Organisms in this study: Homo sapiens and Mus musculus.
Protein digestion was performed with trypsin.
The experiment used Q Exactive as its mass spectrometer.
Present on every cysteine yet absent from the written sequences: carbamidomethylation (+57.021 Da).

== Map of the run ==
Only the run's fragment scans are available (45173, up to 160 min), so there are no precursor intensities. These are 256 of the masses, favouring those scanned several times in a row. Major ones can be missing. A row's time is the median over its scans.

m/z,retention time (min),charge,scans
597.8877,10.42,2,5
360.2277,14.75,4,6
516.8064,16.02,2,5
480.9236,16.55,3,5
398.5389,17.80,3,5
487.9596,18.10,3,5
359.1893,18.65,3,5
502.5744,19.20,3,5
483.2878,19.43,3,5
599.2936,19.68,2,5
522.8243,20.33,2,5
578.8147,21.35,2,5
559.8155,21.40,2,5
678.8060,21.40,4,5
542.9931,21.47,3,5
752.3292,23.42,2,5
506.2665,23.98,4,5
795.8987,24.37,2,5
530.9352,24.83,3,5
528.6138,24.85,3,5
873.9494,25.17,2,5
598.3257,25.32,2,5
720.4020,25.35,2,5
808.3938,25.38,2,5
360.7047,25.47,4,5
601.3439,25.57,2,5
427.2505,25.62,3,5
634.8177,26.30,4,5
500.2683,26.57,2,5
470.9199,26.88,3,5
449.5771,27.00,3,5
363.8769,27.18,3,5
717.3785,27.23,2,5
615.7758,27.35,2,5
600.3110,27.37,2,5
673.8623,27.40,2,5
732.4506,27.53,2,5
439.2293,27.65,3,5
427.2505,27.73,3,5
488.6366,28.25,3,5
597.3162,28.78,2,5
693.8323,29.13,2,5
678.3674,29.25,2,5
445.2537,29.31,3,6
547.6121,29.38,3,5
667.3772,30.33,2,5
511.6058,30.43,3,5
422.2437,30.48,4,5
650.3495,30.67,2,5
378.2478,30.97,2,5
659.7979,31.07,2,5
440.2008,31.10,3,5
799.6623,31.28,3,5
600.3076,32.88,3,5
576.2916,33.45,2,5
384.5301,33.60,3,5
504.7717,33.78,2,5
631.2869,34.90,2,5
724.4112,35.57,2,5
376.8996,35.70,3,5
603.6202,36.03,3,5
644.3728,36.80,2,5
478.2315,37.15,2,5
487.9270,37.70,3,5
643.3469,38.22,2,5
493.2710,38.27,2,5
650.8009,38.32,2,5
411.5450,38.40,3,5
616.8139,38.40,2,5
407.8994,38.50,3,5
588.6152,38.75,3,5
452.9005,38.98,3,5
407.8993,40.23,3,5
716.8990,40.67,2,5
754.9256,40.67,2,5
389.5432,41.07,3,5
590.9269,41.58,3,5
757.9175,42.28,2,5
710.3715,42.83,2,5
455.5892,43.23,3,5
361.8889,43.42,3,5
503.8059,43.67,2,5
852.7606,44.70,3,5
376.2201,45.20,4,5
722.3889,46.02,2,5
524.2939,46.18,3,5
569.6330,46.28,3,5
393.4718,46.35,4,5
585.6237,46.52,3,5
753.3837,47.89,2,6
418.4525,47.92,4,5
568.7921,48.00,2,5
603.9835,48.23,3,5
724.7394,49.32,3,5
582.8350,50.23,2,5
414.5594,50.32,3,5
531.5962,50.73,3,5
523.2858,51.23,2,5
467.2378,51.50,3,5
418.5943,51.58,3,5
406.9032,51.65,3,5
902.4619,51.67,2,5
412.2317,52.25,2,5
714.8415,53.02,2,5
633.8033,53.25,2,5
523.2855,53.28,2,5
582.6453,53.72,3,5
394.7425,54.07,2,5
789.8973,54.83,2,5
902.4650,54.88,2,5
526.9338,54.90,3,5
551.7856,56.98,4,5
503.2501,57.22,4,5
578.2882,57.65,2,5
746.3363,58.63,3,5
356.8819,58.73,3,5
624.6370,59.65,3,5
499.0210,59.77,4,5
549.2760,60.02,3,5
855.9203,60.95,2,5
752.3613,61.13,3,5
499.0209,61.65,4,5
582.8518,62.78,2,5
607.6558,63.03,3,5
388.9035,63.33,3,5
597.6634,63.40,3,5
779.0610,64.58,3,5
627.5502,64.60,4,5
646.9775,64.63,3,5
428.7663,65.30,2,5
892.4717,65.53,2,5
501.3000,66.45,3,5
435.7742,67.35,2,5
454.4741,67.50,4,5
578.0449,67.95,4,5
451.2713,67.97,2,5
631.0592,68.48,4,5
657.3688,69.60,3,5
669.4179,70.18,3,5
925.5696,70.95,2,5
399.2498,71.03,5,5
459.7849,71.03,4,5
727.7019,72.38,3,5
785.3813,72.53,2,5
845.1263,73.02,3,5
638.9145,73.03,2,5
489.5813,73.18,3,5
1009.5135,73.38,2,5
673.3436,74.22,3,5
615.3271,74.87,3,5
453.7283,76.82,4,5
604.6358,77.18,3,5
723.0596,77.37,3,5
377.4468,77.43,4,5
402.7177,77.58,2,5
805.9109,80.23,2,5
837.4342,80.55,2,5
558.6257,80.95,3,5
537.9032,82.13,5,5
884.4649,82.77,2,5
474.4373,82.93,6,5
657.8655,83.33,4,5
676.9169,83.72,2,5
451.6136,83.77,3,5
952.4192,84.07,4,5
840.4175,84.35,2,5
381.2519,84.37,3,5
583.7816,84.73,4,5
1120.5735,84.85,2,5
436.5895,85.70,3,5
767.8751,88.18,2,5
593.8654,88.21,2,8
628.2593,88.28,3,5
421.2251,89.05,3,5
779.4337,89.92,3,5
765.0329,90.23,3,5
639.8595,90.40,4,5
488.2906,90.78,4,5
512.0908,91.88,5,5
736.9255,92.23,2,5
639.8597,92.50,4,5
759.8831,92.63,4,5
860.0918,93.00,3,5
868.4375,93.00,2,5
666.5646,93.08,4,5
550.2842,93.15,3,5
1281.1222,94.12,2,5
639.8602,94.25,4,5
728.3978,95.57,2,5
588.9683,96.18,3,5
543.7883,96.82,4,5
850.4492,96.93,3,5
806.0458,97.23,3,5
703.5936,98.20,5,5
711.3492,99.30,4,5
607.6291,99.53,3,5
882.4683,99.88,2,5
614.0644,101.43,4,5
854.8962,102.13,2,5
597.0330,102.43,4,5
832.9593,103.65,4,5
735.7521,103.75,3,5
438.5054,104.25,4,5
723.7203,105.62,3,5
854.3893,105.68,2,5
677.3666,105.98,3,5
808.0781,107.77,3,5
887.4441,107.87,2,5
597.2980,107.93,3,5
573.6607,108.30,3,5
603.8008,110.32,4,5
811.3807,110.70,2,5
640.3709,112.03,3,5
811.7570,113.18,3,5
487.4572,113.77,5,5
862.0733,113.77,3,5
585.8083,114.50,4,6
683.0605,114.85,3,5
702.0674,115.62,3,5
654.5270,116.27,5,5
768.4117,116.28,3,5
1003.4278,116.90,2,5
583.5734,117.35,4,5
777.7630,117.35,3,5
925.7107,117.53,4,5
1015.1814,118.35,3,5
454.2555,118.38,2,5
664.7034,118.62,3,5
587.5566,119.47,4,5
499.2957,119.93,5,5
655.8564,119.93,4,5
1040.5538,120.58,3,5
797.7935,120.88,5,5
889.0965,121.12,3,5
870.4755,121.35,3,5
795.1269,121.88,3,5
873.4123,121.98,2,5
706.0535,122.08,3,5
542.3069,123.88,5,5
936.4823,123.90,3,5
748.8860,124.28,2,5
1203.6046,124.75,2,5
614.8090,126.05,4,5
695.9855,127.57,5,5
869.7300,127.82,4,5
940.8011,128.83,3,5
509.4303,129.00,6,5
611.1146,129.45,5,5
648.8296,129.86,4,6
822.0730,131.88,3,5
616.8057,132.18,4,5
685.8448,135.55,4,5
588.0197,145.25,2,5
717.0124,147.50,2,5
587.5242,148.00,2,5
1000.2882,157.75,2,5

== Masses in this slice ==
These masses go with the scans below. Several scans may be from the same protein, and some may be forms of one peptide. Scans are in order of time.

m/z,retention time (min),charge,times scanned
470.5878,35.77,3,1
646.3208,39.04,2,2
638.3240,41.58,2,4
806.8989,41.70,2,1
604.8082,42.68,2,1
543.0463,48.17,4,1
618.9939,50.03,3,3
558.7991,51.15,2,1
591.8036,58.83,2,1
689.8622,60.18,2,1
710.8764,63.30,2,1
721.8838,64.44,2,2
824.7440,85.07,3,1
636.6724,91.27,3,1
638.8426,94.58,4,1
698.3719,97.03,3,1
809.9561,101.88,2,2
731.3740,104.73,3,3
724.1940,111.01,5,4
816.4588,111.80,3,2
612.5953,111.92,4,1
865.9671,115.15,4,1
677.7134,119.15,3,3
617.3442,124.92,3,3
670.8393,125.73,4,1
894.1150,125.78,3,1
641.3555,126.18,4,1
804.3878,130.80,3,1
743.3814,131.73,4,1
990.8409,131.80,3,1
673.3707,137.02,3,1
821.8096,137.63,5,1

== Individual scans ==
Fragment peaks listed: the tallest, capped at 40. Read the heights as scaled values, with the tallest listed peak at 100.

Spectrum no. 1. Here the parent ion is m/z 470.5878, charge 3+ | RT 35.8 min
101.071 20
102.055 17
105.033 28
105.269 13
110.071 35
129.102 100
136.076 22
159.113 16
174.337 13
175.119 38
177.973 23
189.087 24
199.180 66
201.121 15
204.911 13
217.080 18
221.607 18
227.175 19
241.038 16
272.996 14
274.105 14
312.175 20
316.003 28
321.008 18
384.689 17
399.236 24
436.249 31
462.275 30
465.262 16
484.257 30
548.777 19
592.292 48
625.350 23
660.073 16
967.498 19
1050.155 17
What each peak is: y1 +R 175.12, y2 +H 312.18, y5 +NAK 625.35, y9 967.50, y9^2+ 484.26, y10^2+ +E 548.78, y11^2+ +S 592.29, b2 +LL 227.18, a2 199.18, immonium E 102.06, immonium H 110.07
Likeliest peptide: LLSEGADVNAKHR
Estimated confidence: probable
Protein: Mitochondrial disaggregase (CLPB, Q9H078)

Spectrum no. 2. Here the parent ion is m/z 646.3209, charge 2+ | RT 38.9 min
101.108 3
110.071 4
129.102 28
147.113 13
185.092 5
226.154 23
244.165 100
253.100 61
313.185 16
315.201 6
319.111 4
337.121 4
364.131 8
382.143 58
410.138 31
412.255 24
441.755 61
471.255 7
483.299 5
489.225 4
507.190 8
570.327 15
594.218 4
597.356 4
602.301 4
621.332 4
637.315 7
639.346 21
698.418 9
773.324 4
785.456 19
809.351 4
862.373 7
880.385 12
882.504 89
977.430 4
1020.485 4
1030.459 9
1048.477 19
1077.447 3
What each peak is: y1 +K 147.11, y2 +P 244.17, y3 +A 315.20, y4 +P 412.26, y5 +A 483.30, y6 +S 570.33, y7 +K 698.42, b5 594.22, b7 +KS 809.35, b8 +A 880.39, b9 +P 977.43, b9^2+ 489.23, b10 +A 1048.48, y1-H2O 129.10, y2-H2O 226.15, b8-H2O 862.37, b10-H2O 1030.46, a10 1020.49, prec-H2O^2+ 637.32, immonium K 101.11
Likeliest peptide: M(+15.99)PEPTKSAPAPK with a sodium ion in place of a proton (+21.982 Da); the site is not settled
Estimated confidence: probable
Protein: Histone H2B type 1-D (H2BC5, P58876)

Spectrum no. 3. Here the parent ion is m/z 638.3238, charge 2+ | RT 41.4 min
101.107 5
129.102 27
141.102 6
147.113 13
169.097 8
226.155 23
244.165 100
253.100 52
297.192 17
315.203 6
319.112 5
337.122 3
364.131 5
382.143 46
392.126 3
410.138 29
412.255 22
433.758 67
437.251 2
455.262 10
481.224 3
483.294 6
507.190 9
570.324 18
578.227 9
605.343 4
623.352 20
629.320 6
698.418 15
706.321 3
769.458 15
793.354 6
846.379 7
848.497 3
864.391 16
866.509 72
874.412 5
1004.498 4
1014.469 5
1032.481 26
Against scan 2, the neutral mass is about 15.99 Da lighter. Shared peaks include that scan's y1, y2, y3, y4, y5, y6 and y7. Moved by the same mass, divided by the ion's charge: scan 2's b5 to 578.23, b7 to 793.35, b8 to 864.39, b9^2+ to 481.22, b10 to 1032.48.
What each peak is: y1 +K 147.11, y2 +P 244.17, y3 +A 315.20, y4 +P 412.26, y5 +A 483.29, y6 +S 570.32, y7 +K 698.42, b5 578.23, b6 +K 706.32, b7 +S 793.35, b8 +A 864.39, b9^2+ +P 481.22, b10 +A 1032.48, y1-H2O 129.10, y2-H2O 226.16, y3-H2O 297.19, b8-H2O 846.38, b10-H2O 1014.47, prec-H2O^2+ 629.32, immonium K 101.11
Likeliest peptide: MPEPTKSAPAPK + a sodium ion in place of a proton (+21.982 Da) (site open)
Estimated confidence: probable
Protein: Histone H2B type 1-D (H2BC5, P58876)

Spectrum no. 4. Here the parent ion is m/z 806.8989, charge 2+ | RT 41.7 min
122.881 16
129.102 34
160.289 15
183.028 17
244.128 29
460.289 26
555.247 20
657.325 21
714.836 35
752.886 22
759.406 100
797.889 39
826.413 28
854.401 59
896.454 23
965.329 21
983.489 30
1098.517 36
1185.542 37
What each peak is: y4 460.29, y7 +PSD 759.41, y8 +H 896.45, y9 +S 983.49, y10 +D 1098.52, y11 +S 1185.54, y12^2+ +K 657.33, y13^2+ +D 714.84, b8 854.40, prec-H2O^2+ 797.89, DK internal 244.13
Likeliest peptide: ALDKSDSHPSDALTR
Estimated confidence: secure
Protein: Very long-chain specific acyl-CoA dehydrogenase, mitochondrial (ACADVL, P49748)

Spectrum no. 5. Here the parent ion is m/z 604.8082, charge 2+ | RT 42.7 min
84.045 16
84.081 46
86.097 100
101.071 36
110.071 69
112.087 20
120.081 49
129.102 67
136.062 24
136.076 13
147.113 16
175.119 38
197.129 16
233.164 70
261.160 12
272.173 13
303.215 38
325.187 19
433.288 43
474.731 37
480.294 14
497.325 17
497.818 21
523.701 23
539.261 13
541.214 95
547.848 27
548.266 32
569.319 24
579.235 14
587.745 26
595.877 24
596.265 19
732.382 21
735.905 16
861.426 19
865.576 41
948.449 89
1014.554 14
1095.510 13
What each peak is: y1 +R 175.12, y2 +K 303.22, y4 +HE 569.32, y5 +Y 732.38, y6 +E 861.43, y7 +S 948.45, y7^2+ 474.73, y8 +F 1095.51, y8^2+ 548.27, b2 +LF 261.16, y8-H2O^2+ 539.26, a2 233.16, immonium E-H2O 84.05, immonium K-NH3 84.08, immonium L/I 86.10, immonium H 110.07, immonium R-NH3 112.09, immonium F 120.08, immonium Y 136.08
Likeliest peptide: LFSEYHEKR
Estimated confidence: secure
Protein: Haloacid dehalogenase-like hydrolase domain-containing 5 (HDHD5, Q9BXW7)

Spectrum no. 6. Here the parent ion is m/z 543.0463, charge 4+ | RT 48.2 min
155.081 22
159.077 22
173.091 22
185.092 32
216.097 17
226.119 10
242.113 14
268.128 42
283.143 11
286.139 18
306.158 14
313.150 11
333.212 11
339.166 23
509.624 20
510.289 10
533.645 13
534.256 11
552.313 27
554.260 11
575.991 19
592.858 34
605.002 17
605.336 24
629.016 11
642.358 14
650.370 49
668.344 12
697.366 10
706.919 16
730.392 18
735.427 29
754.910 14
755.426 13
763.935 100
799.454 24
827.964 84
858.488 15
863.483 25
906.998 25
What each peak is: y3 +SVK 333.21, y11^2+ 592.86, y12^2+ +D 650.37, y13^2+ +I 706.92, y14^2+ +G 735.43, y15^2+ +G 763.94, y15^3+ 509.62, y16^2+ +A 799.45, y17^2+ +G 827.96, y17^3+ 552.31, y18^2+ +A 863.48, y18^3+ 575.99, y19^2+ +S 907.00, y19^3+ 605.00, b2 +(+42.01)-AA 185.09, b3 +T 286.14, y15-NH3^2+ 755.43, b3-H2O 268.13, b4-H2O 339.17, b7-H2O 554.26, AT-H2O internal 155.08, AS internal 159.08, AT internal 173.09, SAG internal 216.10, y19^3+ 13C 605.34
Likeliest peptide: (+42.01)-AATASAGAGGIDGKPRTSPKSVK
Estimated confidence: secure
Protein: Mitochondrial 2-oxoglutarate/malate carrier protein (SLC25A11, Q02978)

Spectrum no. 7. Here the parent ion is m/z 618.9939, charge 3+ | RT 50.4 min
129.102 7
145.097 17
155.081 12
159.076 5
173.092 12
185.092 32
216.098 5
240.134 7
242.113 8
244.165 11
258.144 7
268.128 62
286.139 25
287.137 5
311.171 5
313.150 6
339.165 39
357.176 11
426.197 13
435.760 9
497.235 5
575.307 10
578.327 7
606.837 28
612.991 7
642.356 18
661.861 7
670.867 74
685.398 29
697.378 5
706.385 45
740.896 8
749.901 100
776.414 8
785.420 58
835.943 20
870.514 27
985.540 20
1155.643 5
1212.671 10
Relative to scan 6, the neutral mass is about 314.20 Da lighter. The peaks in common include that scan's b2 and b3. Moved by the same mass, divided by the ion's charge: that scan's y11^2+ to 435.76 (y8^2+ here), y14^2+ to 578.33 (y11^2+ here), y15^2+ to 606.84 (y12^2+ here), y16^2+ to 642.36 (y13^2+ here), y17^2+ to 670.87 (y14^2+ here).
What each peak is: y2 +PK 244.17, y6 685.40, y8 +GK 870.51, y8^2+ 435.76, y9 +D 985.54, y11 +GI 1155.64, y11^2+ 578.33, y12 +G 1212.67, y12^2+ 606.84, y13^2+ +A 642.36, y14^2+ +G 670.87, y15^2+ +A 706.39, y16^2+ +S 749.90, y17^2+ +A 785.42, y18^2+ +T 835.94, b2 +(+42.01)-AA 185.09, b3 +T 286.14, b4 +A 357.18, y1-H2O 129.10, y14-H2O^2+ 661.86, y15-H2O^2+ 697.38, y16-H2O^2+ 740.90, y17-H2O^2+ 776.41, b3-H2O 268.13, b4-H2O 339.17, b5-H2O 426.20, b6-H2O 497.24, a3 258.14, prec-H2O^3+ 612.99, AT-CO internal 145.10, AT-H2O internal 155.08, AS internal 159.08, AT internal 173.09, SAG internal 216.10, ASAG internal 287.14
Likeliest peptide: (+42.01)-AATASAGAGGIDGKPRTSPK
Estimated confidence: secure
Protein: Mitochondrial 2-oxoglutarate/malate carrier protein (SLC25A11, Q02978)

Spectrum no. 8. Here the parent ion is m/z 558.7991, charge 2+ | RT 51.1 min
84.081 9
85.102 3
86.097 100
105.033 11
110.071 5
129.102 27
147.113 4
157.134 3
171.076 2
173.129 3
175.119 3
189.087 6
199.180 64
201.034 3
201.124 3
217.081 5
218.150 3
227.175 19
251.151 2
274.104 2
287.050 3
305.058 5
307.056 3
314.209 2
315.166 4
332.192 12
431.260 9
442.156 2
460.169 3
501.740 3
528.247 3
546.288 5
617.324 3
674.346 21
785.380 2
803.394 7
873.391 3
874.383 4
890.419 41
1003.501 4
Against scan 1, this peptide measures about 293.16 Da lighter. Shared peaks include scan 1's b2. Shifted by that mass: that scan's y5 to 332.19 (y3 here), y9 to 674.35 (y7 here).
What each peak is: y1 +K 147.11, y2 +A 218.15, y3 +N 332.19, y4 +V 431.26, y5 +D 546.29, y6 +A 617.32, y7 +G 674.35, y8 +E 803.39, y9 +S 890.42, y10 +L 1003.50, b2 +LL 227.18, b3 +S 314.21, y1-H2O 129.10, y2-NH3 201.12, y3-NH3 315.17, y8-H2O 785.38, y9-NH3 873.39, a2 199.18, SE-CO internal 189.09, SE internal 217.08, SEG internal 274.10, immonium K-NH3 84.08, immonium L/I 86.10
Likeliest peptide: LLSEGADVNAK
Estimated confidence: secure
Protein: Mitochondrial disaggregase (CLPB, Q9H078)

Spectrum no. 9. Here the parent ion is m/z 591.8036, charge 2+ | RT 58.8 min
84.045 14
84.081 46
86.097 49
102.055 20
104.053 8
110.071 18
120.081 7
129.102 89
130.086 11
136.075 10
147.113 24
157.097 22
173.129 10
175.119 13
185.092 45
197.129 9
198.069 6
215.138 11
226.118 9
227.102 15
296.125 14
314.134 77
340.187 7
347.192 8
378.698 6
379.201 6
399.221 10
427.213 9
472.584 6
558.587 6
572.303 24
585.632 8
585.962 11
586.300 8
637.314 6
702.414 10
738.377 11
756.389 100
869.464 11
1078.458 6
What each peak is: y1 +K 147.11, y3 +AE 347.19, y5 +PQ 572.30, y7 +PS 756.39, y7^2+ 378.70, y8 +L 869.46, b2 +SP 185.09, b3 +E 314.13, y1-H2O 129.10, y1-NH3 130.09, y7-H2O 738.38, b3-H2O 296.13, a2 157.10, PQ internal 226.12, PE internal 227.10, PEL internal 340.19, immonium E-H2O 84.05, immonium K-NH3 84.08, immonium L/I 86.10, immonium E 102.06
Likeliest peptide: SPELPSPQAEK
Estimated confidence: secure
Protein: Mitochondrial disaggregase (CLPB, Q9H078)

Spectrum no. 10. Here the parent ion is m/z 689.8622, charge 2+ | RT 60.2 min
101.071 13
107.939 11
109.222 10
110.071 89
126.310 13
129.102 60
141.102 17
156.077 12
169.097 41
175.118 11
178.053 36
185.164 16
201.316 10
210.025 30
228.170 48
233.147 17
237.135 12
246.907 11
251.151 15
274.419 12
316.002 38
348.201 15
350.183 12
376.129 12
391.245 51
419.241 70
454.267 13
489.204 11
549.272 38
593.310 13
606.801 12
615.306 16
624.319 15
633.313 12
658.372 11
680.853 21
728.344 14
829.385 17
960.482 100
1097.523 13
What each peak is: y2 +TI 233.15, y8 960.48, y9 +H 1097.52, y9^2+ 549.27, b2 +AP 169.10, b4 +LH 419.24, b11^2+ 624.32, y4-H2O 489.20, b11-H2O^2+ 615.31, a2 141.10, a4 391.25, prec-H2O^2+ 680.85, KV internal 228.17, LH internal 251.15, PLH internal 348.20, CNT internal 376.13, PEKV internal 454.27, immonium H 110.07
Likeliest peptide: APLHPEKVCNTI
Estimated confidence: probable
Protein: Mitochondrial disaggregase (CLPB, Q9H078)

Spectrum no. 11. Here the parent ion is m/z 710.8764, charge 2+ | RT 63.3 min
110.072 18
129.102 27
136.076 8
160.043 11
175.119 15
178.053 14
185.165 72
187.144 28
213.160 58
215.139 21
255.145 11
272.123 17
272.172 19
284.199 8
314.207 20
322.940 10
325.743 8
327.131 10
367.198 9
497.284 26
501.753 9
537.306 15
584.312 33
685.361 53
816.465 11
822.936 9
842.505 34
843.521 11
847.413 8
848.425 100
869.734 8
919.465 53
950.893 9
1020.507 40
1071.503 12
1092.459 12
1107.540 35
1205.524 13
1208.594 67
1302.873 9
What each peak is: y1 +R 175.12, y2 +P 272.17, y4 +PQ 497.28, y5 +S 584.31, y6 +T 685.36, y7 +Y 848.43, y8 +A 919.47, y9 +T 1020.51, y10 +S 1107.54, y11 +T 1208.59, b2 +LV 213.16, b3 +T 314.21, y2-NH3 255.15, y9-H2O^2+ 501.75, a2 185.17, immonium Y 136.08
Likeliest peptide: LVTSTAYTSPQPR
Estimated confidence: secure
Protein: 1,25-dihydroxyvitamin D(3) 24-hydroxylase, mitochondrial (CYP24A1, Q07973)

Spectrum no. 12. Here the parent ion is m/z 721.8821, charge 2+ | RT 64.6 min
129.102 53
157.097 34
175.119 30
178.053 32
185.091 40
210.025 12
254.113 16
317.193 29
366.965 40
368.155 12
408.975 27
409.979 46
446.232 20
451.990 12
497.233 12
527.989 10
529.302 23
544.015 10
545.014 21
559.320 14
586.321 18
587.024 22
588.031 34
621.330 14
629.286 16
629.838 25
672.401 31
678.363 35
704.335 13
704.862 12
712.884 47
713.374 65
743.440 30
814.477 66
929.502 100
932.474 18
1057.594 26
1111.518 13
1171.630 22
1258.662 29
What each peak is: y1 +R 175.12, y3 +AA 317.19, y4 +E 446.23, y5 +L 559.32, y6 +L 672.40, y7 +A 743.44, y8 +A 814.48, y9 +D 929.50, y10 +K 1057.59, y10^2+ 529.30, y11 +N 1171.63, y11^2+ 586.32, y12 +S 1258.66, y12^2+ 629.84, y13^2+ +P 678.36, b2 +SP 185.09, b6 629.29, y12-NH3^2+ 621.33, b3-H2O 254.11, b4-H2O 368.16, b5-NH3 497.23, a2 157.10, prec-H2O^2+ 712.88, prec-NH3^2+ 713.37
Likeliest peptide: SPSNKDAALLEAAR
Estimated confidence: secure
Protein: Mitochondrial disaggregase (CLPB, Q9H078)

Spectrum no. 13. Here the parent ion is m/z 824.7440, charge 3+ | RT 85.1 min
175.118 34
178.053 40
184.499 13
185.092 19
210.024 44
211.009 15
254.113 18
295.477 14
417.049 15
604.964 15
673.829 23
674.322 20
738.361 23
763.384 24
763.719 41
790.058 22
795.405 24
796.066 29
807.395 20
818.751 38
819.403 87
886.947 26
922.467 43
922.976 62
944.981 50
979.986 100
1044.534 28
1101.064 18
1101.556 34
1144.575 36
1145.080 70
Compared with scan 12, the neutral mass is about 1029.46 Da heavier. Recurring here: scan 12's b2 and y1. Shifted by that mass, divided by the ion's charge: scan 12's y11^2+ to 1101.06 (y20^2+ here), y12^2+ to 1144.58 (y21^2+ here).
What each peak is: y1 +R 175.12, y12^2+ 673.83, y13^2+ +E 738.36, y16^2+ +ALL 886.95, y17^2+ +A 922.47, y18^2+ +D 979.99, y20^2+ +NK 1101.06, y21^2+ +S 1144.58, y21^3+ 763.38, b2 +SP 185.09, b3-H2O 254.11, prec-H2O^3+ 818.75, y21^3+ 13C 763.72, y17^2+ 13C 922.98, y20^2+ 13C 1101.56, y21^2+ 13C 1145.08
Likeliest peptide: SPSNKDAALLEAARANNMQEVSR
Estimated confidence: probable
Protein: Mitochondrial disaggregase (CLPB, Q9H078)

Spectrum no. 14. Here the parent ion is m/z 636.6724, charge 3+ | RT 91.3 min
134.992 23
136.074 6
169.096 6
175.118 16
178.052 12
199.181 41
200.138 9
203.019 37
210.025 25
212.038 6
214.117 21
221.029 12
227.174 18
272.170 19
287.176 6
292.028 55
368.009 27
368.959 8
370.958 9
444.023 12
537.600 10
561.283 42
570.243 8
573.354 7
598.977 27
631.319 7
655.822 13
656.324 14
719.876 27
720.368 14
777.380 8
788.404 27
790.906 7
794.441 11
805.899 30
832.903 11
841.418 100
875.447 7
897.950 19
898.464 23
What each peak is: y1 +R 175.12, y4 +ELR 573.35, y4^2+ 287.18, y10^2+ 655.82, y11^2+ +K 719.88, y12^2+ +D 777.38, y13^2+ +G 805.90, y13^3+ 537.60, y14^2+ +A 841.42, y15^2+ +L 897.95, y15^3+ 598.98, b2 +IL 227.17, b8 875.45, y14-NH3^2+ 832.90, a2 199.18, immonium Y 136.07, y10^2+ 13C 656.32
Likeliest peptide: ILAGDKNYITMDELRR
Estimated confidence: secure
Protein: Alpha-actinin-1 (ACTN1, P12814)

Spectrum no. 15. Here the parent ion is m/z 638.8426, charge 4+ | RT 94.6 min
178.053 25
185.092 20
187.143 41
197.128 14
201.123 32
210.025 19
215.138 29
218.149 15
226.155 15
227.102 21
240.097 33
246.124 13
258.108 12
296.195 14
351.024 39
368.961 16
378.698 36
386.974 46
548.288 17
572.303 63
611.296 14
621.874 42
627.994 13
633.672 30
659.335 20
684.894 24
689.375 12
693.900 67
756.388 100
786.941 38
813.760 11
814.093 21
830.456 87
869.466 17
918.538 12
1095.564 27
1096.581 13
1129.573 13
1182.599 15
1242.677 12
Relative to scan 9, the neutral mass is about 1369.75 Da heavier. Shared peaks include that scan's y5, y7, y7^2+ and y8.
What each peak is: y5 572.30, y6 +S 659.34, y7 +P 756.39, y7^2+ 378.70, y8 +L 869.47, y10 +PE 1095.56, y10^2+ 548.29, y11 +S 1182.60, y22^3+ 813.76, b2 +IT 215.14, b10 1129.57, b2-H2O 197.13, b3-H2O 296.20, a2 187.14, y22^3+ 13C 814.09
Likeliest peptide: ITVEDSDKQLLKSPELPSPQAEK
Estimated confidence: probable
Protein: Mitochondrial disaggregase (CLPB, Q9H078)

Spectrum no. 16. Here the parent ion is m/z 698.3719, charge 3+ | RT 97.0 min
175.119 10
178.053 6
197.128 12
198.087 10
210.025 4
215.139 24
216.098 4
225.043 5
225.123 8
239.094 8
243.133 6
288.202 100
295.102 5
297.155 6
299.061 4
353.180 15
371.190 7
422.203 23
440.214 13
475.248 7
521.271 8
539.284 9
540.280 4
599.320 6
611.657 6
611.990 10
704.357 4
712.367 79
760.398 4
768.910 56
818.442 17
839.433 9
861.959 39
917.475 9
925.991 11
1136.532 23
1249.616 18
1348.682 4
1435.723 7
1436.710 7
What each peak is: y1 +R 175.12, y2 +L 288.20, y10^2+ 599.32, y12^2+ +PE 712.37, y13^2+ +L 768.91, y14^2+ +V 818.44, y15^2+ +S 861.96, y16^2+ +Q 925.99, b2 +EI 243.13, b3 +Q 371.19, y7-NH3 839.43, y13-NH3^2+ 760.40, y16-NH3^2+ 917.48, b2-H2O 225.12, b3-H2O 353.18, b4-H2O 440.21, b5-H2O 539.28, a2 215.14, VP internal 197.13, QS-H2O internal 198.09, QS internal 216.10
Likeliest peptide: EIQSVLPENQVPRAEDLR
Estimated confidence: probable
Protein: 1,25-dihydroxyvitamin D(3) 24-hydroxylase, mitochondrial (CYP24A1, Q07973)

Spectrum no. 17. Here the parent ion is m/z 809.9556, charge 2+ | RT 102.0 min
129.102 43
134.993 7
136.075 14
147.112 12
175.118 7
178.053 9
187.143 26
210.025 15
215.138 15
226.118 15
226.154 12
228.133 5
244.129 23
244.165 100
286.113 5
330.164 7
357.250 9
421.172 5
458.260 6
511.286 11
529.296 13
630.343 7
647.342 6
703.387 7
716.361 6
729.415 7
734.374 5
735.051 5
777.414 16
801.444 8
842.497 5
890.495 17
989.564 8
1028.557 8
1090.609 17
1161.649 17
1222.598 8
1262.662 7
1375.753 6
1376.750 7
What each peak is: y1 +K 147.11, y2 +P 244.17, y3 +L 357.25, y7 777.41, y8 +L 890.50, y9 +V 989.56, y10 +T 1090.61, y11 +A 1161.65, b2 +TL 215.14, b3 +D 330.16, b4 +K 458.26, b5 +A 529.30, b6 +T 630.34, b7 +V 729.42, b8 +L 842.50, b10 +GE 1028.56, b12 +YA 1262.66, b13 +L 1375.75, y1-H2O 129.10, y2-H2O 226.15, b5-H2O 511.29, a2 187.14, prec-NH3^2+ 801.44, DK internal 244.13, GEYA internal 421.17, immonium Y 136.08, b13 13C 1376.75
Likeliest peptide: TLDKATVLGEYALPK
Estimated confidence: secure
Protein: 1,25-dihydroxyvitamin D(3) 24-hydroxylase, mitochondrial (CYP24A1, Q07973)

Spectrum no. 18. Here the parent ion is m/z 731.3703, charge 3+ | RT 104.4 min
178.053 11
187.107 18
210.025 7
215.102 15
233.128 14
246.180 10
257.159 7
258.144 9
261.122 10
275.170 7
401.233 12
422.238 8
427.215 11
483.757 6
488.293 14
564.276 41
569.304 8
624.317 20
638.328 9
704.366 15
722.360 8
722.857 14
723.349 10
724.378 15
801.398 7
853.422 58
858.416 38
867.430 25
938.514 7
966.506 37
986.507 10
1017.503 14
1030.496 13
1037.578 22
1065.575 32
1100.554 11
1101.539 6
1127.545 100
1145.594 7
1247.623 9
What each peak is: y4 488.29, y6 +TD 704.37, y7 +Y 867.43, y8 +Y 1030.50, y9 +P 1127.55, y9^2+ 564.28, b3 +RML 401.23, b6 +PPE 724.38, b7 +E 853.42, b7^2+ 427.22, b8 +L 966.51, b8^2+ 483.76, b9 +V 1065.58, b10-NH3 1145.59, a8 938.51, a9 1037.58, PY-CO internal 233.13, PY internal 261.12
Likeliest peptide: RMLPPEELVPYYTDAKNR
Estimated confidence: probable
Protein: Large ribosomal subunit protein uL15m (MRPL15, Q9P015)

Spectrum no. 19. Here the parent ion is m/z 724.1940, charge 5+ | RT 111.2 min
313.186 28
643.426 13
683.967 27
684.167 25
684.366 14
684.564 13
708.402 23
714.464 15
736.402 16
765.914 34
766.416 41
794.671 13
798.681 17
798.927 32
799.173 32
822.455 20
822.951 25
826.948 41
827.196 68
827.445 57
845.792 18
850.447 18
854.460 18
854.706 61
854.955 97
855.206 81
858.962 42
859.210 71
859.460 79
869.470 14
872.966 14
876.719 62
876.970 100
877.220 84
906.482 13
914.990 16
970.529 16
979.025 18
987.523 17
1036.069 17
What each peak is: y5 643.43, y6 +A 714.46, y12^2+ 708.40, y13^2+ +D 765.91, y14^2+ +I 822.46, y16^2+ +NA 914.99, y17^2+ +Q 979.03, y19^3+ +HI 736.40, y22^3+ +SIQ 845.79, y23^3+ +A 869.47, b3 +LAQ 313.19, b18^2+ 987.52, y16-NH3^2+ 906.48, y13^2+ 13C 766.42, y14^2+ 13C 822.95
Likeliest peptide: LAQLEEAKQASIQHIQNAIDTEKSQQALVQKR
Estimated confidence: probable
Protein: ATP synthase peripheral stalk subunit b, mitochondrial (ATP5PB, P24539)

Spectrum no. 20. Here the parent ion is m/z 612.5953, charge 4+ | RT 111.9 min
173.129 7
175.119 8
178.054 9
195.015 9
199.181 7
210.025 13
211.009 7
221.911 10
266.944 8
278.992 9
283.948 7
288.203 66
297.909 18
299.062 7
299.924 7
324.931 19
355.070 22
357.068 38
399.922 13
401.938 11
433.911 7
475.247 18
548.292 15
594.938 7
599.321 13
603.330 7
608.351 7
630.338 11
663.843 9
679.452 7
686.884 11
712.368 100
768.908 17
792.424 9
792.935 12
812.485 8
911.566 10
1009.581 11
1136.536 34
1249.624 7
Compared with scan 16, the neutral mass is about 354.26 Da heavier. Shared peaks include that scan's y1, y2, y10^2+, y12^2+ and y13^2+.
What each peak is: y1 +R 175.12, y2 +L 288.20, y10^2+ 599.32, y11^2+ +E 663.84, y12^2+ +P 712.37, y12^3+ 475.25, y13^2+ +L 768.91, b7 812.49, a2 199.18
Likeliest peptide: LLKEIQSVLPENQVPRAEDLR
Estimated confidence: probable
Protein: 1,25-dihydroxyvitamin D(3) 24-hydroxylase, mitochondrial (CYP24A1, Q07973)

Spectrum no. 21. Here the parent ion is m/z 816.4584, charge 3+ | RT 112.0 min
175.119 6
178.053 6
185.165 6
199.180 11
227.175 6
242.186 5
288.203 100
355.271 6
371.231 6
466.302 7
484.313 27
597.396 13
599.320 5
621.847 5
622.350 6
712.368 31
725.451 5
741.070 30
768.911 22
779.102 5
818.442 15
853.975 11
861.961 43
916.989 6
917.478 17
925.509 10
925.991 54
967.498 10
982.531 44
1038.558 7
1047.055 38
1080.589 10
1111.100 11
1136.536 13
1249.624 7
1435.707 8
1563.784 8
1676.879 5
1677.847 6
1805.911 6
Same neutral mass as scan 20, at another charge and at about the same time. The peaks in common include scan 20's y1, y2, y10^2+, y12^2+ and y13^2+.
What each peak is: y1 +R 175.12, y2 +L 288.20, y10^2+ 599.32, y12^2+ +PE 712.37, y13^2+ +L 768.91, y14^2+ +V 818.44, y15^2+ +S 861.96, y16^2+ +Q 925.99, y17^2+ +I 982.53, y18^2+ +E 1047.06, y19^2+ +K 1111.10, y19^3+ 741.07, b2 +LL 227.18, b3 +K 355.27, b4 +E 484.31, b5 +I 597.40, b6 +Q 725.45, b19^2+ 1080.59, y16-H2O^2+ 916.99, y16-NH3^2+ 917.48, b4-H2O 466.30, a2 199.18, LK internal 242.19, LKE internal 371.23
Likeliest peptide: LLKEIQSVLPENQVPRAEDLR
Estimated confidence: secure
Protein: 1,25-dihydroxyvitamin D(3) 24-hydroxylase, mitochondrial (CYP24A1, Q07973)

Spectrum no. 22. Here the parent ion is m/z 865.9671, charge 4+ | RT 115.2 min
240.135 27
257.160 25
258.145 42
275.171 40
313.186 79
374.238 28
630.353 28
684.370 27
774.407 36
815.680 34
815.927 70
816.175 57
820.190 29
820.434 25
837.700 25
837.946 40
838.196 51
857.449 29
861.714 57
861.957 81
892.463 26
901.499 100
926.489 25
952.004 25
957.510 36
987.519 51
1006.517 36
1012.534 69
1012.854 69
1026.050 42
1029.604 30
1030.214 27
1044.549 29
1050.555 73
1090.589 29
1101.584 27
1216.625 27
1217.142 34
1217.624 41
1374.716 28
Compared with scan 19, the neutral mass is about 156.09 Da lighter. Recurring here: that scan's b3 and b18^2+. Moved by the same mass, divided by the ion's charge: scan 19's y12^2+ to 630.35 (y11^2+ here).
What each peak is: y2 +QK 275.17, y3 +V 374.24, y8 901.50, y9 +K 1029.60, y11^2+ +TE 630.35, y12 +D 1374.72, y17^2+ 957.51, y18^2+ +H 1026.05, y25^3+ 926.49, y27^3+ +EE 1012.53, b3 +LAQ 313.19, b6 +LEE 684.37, b14^2+ 774.41, b17^2+ +IQN 952.00, b18^2+ +A 987.52, b20^2+ +ID 1101.58, b22^2+ +TE 1216.63, y2-H2O 257.16, y2-NH3 258.15, y16-NH3^2+ 892.46, y22-NH3^2+ 1217.14, prec-NH3^4+ 861.71, prec-NH3^4+ 13C 861.96
Likeliest peptide: LAQLEEAKQASIQHIQNAIDTEKSQQALVQK
Estimated confidence: probable
Protein: ATP synthase peripheral stalk subunit b, mitochondrial (ATP5PB, P24539)

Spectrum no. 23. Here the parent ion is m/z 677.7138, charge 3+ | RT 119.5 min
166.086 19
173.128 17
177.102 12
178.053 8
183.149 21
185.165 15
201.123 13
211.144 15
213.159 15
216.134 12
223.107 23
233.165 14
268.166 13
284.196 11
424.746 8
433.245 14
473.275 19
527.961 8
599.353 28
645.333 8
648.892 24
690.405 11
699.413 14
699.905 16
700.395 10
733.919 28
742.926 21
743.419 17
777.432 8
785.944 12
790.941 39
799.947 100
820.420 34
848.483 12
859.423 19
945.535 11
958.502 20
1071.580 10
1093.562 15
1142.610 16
What each peak is: y1 +F 166.09, y2 +G 223.11, y4 +PL 433.25, b2 +SI 201.12, b12^2+ 599.35, b13^2+ +V 648.89, b14^2+ +T 699.41, b15^2+ +S 742.93, b16^2+ +N 799.95, b17^2+ +P 848.48, b14-H2O^2+ 690.41, b15-H2O^2+ 733.92, b16-H2O^2+ 790.94, a2 173.13, PL-CO internal 183.15, LV-CO internal 185.17, PL internal 211.14, LV internal 213.16, SK internal 216.13, PLG internal 268.17, ALV internal 284.20
Likeliest peptide: SISKALVERGGVVTSNPLGF
Estimated confidence: probable
Protein: Very long-chain specific acyl-CoA dehydrogenase, mitochondrial (ACADVL, P49748)

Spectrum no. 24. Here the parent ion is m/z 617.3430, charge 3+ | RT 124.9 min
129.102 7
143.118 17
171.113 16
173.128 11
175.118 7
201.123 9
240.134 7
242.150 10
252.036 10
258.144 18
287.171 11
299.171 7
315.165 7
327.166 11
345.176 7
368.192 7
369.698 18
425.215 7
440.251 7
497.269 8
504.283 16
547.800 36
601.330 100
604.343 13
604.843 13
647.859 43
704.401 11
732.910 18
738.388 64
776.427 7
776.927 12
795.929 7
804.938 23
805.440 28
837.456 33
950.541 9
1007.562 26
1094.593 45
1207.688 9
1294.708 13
What each peak is: y1 +R 175.12, y5 601.33, y6 +H 738.39, y6^2+ 369.70, y7 +V 837.46, y8 +L 950.54, y9 +G 1007.56, y10 +S 1094.59, y10^2+ 547.80, y11 +L 1207.69, y11^2+ 604.34, y12 +S 1294.71, y12^2+ 647.86, y13^2+ +L 704.40, y14^2+ +G 732.91, y15^2+ +S 776.43, y16^2+ +G 804.94, b3 +AGL 242.15, b4 +G 299.17, y16-H2O^2+ 795.93, b5-H2O 368.19, b6-H2O 425.22, GL-CO internal 143.12, GL internal 171.11, LS-CO internal 173.13, LS internal 201.12, LGS-H2O internal 240.13, LGS internal 258.14, GLGS internal 315.17, SGLS internal 345.18, y11^2+ 13C 604.84, y15^2+ 13C 776.93, y16^2+ 13C 805.44
Likeliest peptide: AGLGSGLSLSGLVHPELSR
Estimated confidence: secure
Protein: Very long-chain specific acyl-CoA dehydrogenase, mitochondrial (ACADVL, P49748)

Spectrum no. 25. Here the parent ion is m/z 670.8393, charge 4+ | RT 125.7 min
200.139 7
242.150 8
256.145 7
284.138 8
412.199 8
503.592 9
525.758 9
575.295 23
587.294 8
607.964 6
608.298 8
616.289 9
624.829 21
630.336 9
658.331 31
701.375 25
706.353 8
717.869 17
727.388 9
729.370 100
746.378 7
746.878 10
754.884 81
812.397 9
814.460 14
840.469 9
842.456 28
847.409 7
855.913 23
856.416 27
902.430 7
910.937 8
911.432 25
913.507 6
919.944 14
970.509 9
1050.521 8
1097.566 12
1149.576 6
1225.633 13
What each peak is: y5 727.39, y6 +L 840.47, y8 +QE 1097.57, y9 +Q 1225.63, y10^2+ +W 706.35, y11^2+ +P 754.88, y11^3+ 503.59, y12^2+ +D 812.40, y13^2+ +S 855.91, y14^2+ +Q 919.94, b5 587.29, b6 +A 658.33, b7 +A 729.37, b8 +L 842.46, b9 +Q 970.51, b15^2+ 856.42, y11-NH3^2+ 746.38, y14-H2O^2+ 910.94, y14-NH3^2+ 911.43, b15-H2O^2+ 847.41, a6 630.34, a7 701.38, a8 814.46, LQ internal 242.15, PW-CO internal 256.15, PW internal 284.14, PWQ internal 412.20, y11-NH3^2+ 13C 746.88
Likeliest peptide: IREGMAALQSDPWQQELYRNFK
Estimated confidence: secure
Protein: Very long-chain specific acyl-CoA dehydrogenase, mitochondrial (ACADVL, P49748)

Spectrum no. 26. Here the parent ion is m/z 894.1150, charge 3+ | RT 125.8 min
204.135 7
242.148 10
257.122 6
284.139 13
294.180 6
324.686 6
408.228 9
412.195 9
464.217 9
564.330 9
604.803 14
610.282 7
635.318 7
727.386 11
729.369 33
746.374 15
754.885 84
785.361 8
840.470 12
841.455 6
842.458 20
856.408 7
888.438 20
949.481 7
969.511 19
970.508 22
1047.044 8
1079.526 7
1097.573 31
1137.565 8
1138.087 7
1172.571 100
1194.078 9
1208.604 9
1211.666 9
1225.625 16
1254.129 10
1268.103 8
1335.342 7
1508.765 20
The same neutral mass as scan 25, in a different charge state and at about the same time. Recurring here: that scan's b8, b9, b15^2+, y5, y6, y8, y9 and y11^2+.
What each peak is: y2 +FK 294.18, y3 +N 408.23, y4 +R 564.33, y5 +Y 727.39, y6 +L 840.47, y7 +E 969.51, y8 +Q 1097.57, y9 +Q 1225.63, y11 +PW 1508.77, y11^2+ 754.89, b7 729.37, b8 +L 842.46, b9 +Q 970.51, b11 +SD 1172.57, b12^2+ +P 635.32, b15^2+ +WQQ 856.41, b20^2+ 1194.08, y9-NH3 1208.60, y9-NH3^2+ 604.80, y11-NH3^2+ 746.37, prec-NH3^3+ 888.44, LQ internal 242.15, QQ internal 257.12, PW internal 284.14, PWQ internal 412.20
Likeliest peptide: IREGMAALQSDPWQQELYRNFK
Estimated confidence: secure
Protein: Very long-chain specific acyl-CoA dehydrogenase, mitochondrial (ACADVL, P49748)

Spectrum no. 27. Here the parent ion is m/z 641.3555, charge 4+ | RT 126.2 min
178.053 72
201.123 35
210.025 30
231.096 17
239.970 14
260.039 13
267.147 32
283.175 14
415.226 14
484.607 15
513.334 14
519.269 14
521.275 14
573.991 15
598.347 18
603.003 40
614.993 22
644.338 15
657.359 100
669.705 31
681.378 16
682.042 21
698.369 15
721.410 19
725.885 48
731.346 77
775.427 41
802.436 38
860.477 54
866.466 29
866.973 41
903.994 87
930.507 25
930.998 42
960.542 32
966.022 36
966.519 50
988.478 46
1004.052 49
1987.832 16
Relative to scan 24, the neutral mass is about 712.39 Da heavier. Shifted by that mass, divided by the ion's charge: scan 24's y6^2+ to 725.89 (y13^2+ here), y10^2+ to 903.99 (y17^2+ here), y11^2+ to 960.54 (y18^2+ here), y12^2+ to 1004.05 (y19^2+ here).
What each peak is: y12^2+ 657.36, y13^2+ +H 725.89, y14^2+ +V 775.43, y16^2+ +GL 860.48, y16^3+ 573.99, y17^2+ +S 903.99, y17^3+ 603.00, y18^2+ +L 960.54, y19^2+ +S 1004.05, y19^3+ 669.71
Likeliest peptide: AGLGSGLSLSGLVHPELSRSGELAVR
Estimated confidence: probable
Protein: Very long-chain specific acyl-CoA dehydrogenase, mitochondrial (ACADVL, P49748)

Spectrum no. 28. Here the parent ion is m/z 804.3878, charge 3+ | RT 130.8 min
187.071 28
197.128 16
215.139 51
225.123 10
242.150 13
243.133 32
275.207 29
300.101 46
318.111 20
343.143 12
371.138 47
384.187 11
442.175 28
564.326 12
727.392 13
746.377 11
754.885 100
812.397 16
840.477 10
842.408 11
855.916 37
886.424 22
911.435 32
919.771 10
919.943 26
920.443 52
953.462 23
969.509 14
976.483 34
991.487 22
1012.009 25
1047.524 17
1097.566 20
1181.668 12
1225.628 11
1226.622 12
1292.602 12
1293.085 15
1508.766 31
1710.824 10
Compared with scan 26, the neutral mass is about 269.18 Da lighter. Recurring here: that scan's y4, y5, y6, y7, y8, y9, y11 and y11^2+.
What each peak is: y4 564.33, y5 +Y 727.39, y6 +L 840.48, y7 +E 969.51, y8 +Q 1097.57, y9 +Q 1225.63, y11 +PW 1508.77, y11^2+ 754.89, y12^2+ +D 812.40, y13 +S 1710.82, y13^2+ 855.92, y14^2+ +Q 919.94, y15^2+ +L 976.48, y16^2+ +A 1012.01, y17^2+ +A 1047.52, b2 +EG 187.07, b3 +M 318.11, y11-NH3^2+ 746.38, y14-NH3^2+ 911.44, b3-H2O 300.10, b4-H2O 371.14, b5-H2O 442.18, EL-CO internal 215.14, EL-H2O internal 225.12, LQ internal 242.15, EL internal 243.13, y14^2+ 13C 920.44, y9 13C 1226.62
Likeliest peptide: EGMAALQSDPWQQELYRNFK
Estimated confidence: secure
Protein: Very long-chain specific acyl-CoA dehydrogenase, mitochondrial (ACADVL, P49748)

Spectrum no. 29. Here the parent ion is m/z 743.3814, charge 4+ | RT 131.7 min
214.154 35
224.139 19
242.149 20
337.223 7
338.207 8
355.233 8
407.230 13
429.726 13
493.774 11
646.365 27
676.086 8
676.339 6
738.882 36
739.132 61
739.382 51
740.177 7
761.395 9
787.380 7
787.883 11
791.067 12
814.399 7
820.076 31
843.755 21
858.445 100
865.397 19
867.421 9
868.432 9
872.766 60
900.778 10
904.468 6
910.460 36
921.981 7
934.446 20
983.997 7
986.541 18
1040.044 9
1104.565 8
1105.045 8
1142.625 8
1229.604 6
What each peak is: y5 646.37, y6 +D 761.40, y7 +P 858.45, y7^2+ 429.73, y8 +K 986.54, y8^2+ 493.77, y10 +GV 1142.63, y17^2+ 1040.04, y18^2+ +E 1104.57, y19^3+ +Y 791.07, y20^2+ +S 1229.60, y20^3+ 820.08, y21^3+ +A 843.76, y22^3+ +S 872.77, y23^3+ +L 910.46, b2 +QL 242.15, b3 +L 355.23, b2-H2O 224.14, b3-H2O 337.22, b3-NH3 338.21, b16-H2O^2+ 934.45, b17-H2O^2+ 984.00, a2 214.15, prec-H2O^4+ 738.88, prec-NH3^4+ 739.13, prec-NH3^4+ 13C 739.38
Likeliest peptide: QLLSASYEFQREFTQGVKPDWTIAR
Estimated confidence: secure
Protein: m-AAA protease-interacting protein 1, mitochondrial (MAIP1, Q8WWC4)

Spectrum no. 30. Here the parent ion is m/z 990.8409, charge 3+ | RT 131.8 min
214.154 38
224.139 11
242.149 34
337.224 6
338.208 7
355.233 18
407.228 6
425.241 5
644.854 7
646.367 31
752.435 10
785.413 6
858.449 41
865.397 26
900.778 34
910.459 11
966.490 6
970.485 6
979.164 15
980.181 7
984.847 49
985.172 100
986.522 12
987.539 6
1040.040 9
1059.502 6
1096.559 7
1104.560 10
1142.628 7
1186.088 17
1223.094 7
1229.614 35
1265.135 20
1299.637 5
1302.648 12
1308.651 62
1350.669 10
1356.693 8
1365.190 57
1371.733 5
The same neutral mass as scan 29, in a different charge state and at about the same time. Recurring here: scan 29's b3, y5, y7, y10, y17^2+, y18^2+, y20^2+ and y23^3+.
What each peak is: y5 646.37, y7 +PD 858.45, y10 +GVK 1142.63, y12 +TQ 1371.73, y16^2+ 966.49, y17^2+ +F 1040.04, y18^2+ +E 1104.56, y19^2+ +Y 1186.09, y20^2+ +S 1229.61, y21^2+ +A 1265.14, y22^2+ +S 1308.65, y23^2+ +L 1365.19, y23^3+ 910.46, b2 +QL 242.15, b3 +L 355.23, y22-H2O^2+ 1299.64, y23-NH3^2+ 1356.69, b2-H2O 224.14, b3-H2O 337.22, b3-NH3 338.21, b4-NH3 425.24, b19-H2O^2+ 1096.56, a2 214.15, prec-H2O^3+ 984.85, prec-NH3^3+ 985.17
Likeliest peptide: QLLSASYEFQREFTQGVKPDWTIAR
Estimated confidence: secure
Protein: m-AAA protease-interacting protein 1, mitochondrial (MAIP1, Q8WWC4)

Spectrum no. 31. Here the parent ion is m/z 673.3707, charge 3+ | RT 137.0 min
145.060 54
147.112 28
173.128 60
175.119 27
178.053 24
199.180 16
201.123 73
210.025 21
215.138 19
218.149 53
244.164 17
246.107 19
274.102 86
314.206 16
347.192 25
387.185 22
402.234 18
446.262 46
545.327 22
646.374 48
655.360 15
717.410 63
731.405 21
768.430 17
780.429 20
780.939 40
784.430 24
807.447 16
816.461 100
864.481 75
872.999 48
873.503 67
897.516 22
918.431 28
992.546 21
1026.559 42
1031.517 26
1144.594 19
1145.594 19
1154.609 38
What each peak is: y1 +K 147.11, y2 +A 218.15, y3 +E 347.19, y4 +V 446.26, y5 +V 545.33, y6 +T 646.37, y7 +A 717.41, y8 +F 864.48, y9 +Q 992.55, y13^2+ 731.41, y14^2+ +V 780.94, y15^2+ +A 816.46, y16^2+ +L 873.00, b2 +SG 145.06, b3 +E 274.10, b4 +L 387.19, b8 784.43, b9 +L 897.52, b10 +E 1026.56, b11 +Q 1154.61, y2-NH3 201.12, y15-H2O^2+ 807.45, a3 246.11, y16^2+ 13C 873.50
Likeliest peptide: SGELAVRALEQFATVVEAK
Estimated confidence: secure
Protein: Very long-chain specific acyl-CoA dehydrogenase, mitochondrial (ACADVL, P49748)

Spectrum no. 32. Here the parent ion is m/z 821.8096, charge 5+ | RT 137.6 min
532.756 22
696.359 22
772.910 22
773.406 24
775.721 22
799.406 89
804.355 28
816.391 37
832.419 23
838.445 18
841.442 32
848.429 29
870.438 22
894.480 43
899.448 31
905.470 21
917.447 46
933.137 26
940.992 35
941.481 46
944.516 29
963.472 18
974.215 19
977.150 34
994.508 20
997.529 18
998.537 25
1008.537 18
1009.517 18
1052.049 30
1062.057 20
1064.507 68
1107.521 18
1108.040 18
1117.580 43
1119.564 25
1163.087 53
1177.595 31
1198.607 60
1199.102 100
What each peak is: y8 963.47, y9 +R 1119.56, y13^2+ 772.91, y14^2+ +H 841.44, y15^2+ +Q 905.47, y16^2+ +A 940.99, y17^2+ +I 997.53, y18^2+ +E 1062.06, y20^2+ +SD 1163.09, y20^3+ 775.72, y21^2+ +A 1198.61, y21^3+ 799.41, y22^3+ +V 832.42, y23^3+ +N 870.44, y24^3+ +S 899.45, y25^3+ +T 933.14, b7 804.36, b8 +I 917.45, b9 +F 1064.51, b9^2+ 532.76, b10 +I 1177.60, y13^2+ 13C 773.41, y21^2+ 13C 1199.10
Likeliest peptide: TIDCKDAIFIMTSNVASDEIAQHALQLRQEALEMSR
Estimated confidence: secure
Protein: Mitochondrial disaggregase (CLPB, Q9H078)

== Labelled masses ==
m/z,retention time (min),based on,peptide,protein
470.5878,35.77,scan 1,LLSEGADVNAKHR,CLPB
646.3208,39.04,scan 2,M(+15.99)PEPTKSAPAPK with a sodium ion in place of a proton (+21.982 Da) (unlocalised),H2BC5
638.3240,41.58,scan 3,MPEPTKSAPAPK with a sodium ion in place of a proton (+21.982 Da); the site is not settled,H2BC5
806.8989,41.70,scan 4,ALDKSDSHPSDALTR,ACADVL
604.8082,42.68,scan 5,LFSEYHEKR,HDHD5
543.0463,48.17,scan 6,(+42.01)-AATASAGAGGIDGKPRTSPKSVK,SLC25A11
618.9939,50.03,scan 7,(+42.01)-AATASAGAGGIDGKPRTSPK,SLC25A11
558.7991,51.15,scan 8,LLSEGADVNAK,CLPB
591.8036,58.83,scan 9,SPELPSPQAEK,CLPB
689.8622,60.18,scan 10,APLHPEKVCNTI,CLPB
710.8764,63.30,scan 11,LVTSTAYTSPQPR,CYP24A1
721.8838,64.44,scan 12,SPSNKDAALLEAAR,CLPB
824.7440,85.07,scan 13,SPSNKDAALLEAARANNMQEVSR,CLPB
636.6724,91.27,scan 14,ILAGDKNYITMDELRR,ACTN1
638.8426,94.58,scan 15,ITVEDSDKQLLKSPELPSPQAEK,CLPB
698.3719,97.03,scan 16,EIQSVLPENQVPRAEDLR,CYP24A1
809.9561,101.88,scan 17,TLDKATVLGEYALPK,CYP24A1
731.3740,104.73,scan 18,RMLPPEELVPYYTDAKNR,MRPL15
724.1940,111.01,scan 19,LAQLEEAKQASIQHIQNAIDTEKSQQALVQKR,ATP5PB
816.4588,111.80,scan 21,LLKEIQSVLPENQVPRAEDLR,CYP24A1
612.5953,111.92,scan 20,LLKEIQSVLPENQVPRAEDLR,CYP24A1
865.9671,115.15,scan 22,LAQLEEAKQASIQHIQNAIDTEKSQQALVQK,ATP5PB
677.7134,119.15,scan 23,SISKALVERGGVVTSNPLGF,ACADVL
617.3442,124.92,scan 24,AGLGSGLSLSGLVHPELSR,ACADVL
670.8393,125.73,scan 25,IREGMAALQSDPWQQELYRNFK,ACADVL
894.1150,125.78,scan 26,IREGMAALQSDPWQQELYRNFK,ACADVL
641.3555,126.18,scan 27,AGLGSGLSLSGLVHPELSRSGELAVR,ACADVL
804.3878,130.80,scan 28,EGMAALQSDPWQQELYRNFK,ACADVL
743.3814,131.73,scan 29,QLLSASYEFQREFTQGVKPDWTIAR,MAIP1
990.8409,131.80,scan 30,QLLSASYEFQREFTQGVKPDWTIAR,MAIP1
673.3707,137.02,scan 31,SGELAVRALEQFATVVEAK,ACADVL
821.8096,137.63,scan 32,TIDCKDAIFIMTSNVASDEIAQHALQLRQEALEMSR,CLPB

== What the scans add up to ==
- Scans 1, 8, 9, 10, 12, 13, 15 and 32: 8 peptides of Mitochondrial disaggregase (CLPB, Q9H078). These scans cover residues 130-165, 483-518, 651-673 and 696-707 of its 707 residues.
- Scans 4, 23, 24, 25, 26, 27, 28 and 31: 7 peptides of Very long-chain specific acyl-CoA dehydrogenase, mitochondrial (ACADVL, P49748). These scans cover residues 48-62, 513-550 and 614-655 of its 655 residues.
- Scans 6 and 7: 2 peptides of Mitochondrial 2-oxoglutarate/malate carrier protein (SLC25A11, Q02978). These scans cover residues 2-24 of its 314 residues.
- Scans 11, 16, 17, 20 and 21: 4 peptides of 1,25-dihydroxyvitamin D(3) 24-hydroxylase, mitochondrial (CYP24A1, Q07973). These scans cover residues 27-39, 352-372 and 397-411 of its 514 residues.
- Scans 19 and 22: 2 peptides of ATP synthase peripheral stalk subunit b, mitochondrial (ATP5PB, P24539). These scans cover residues 132-163 of its 256 residues.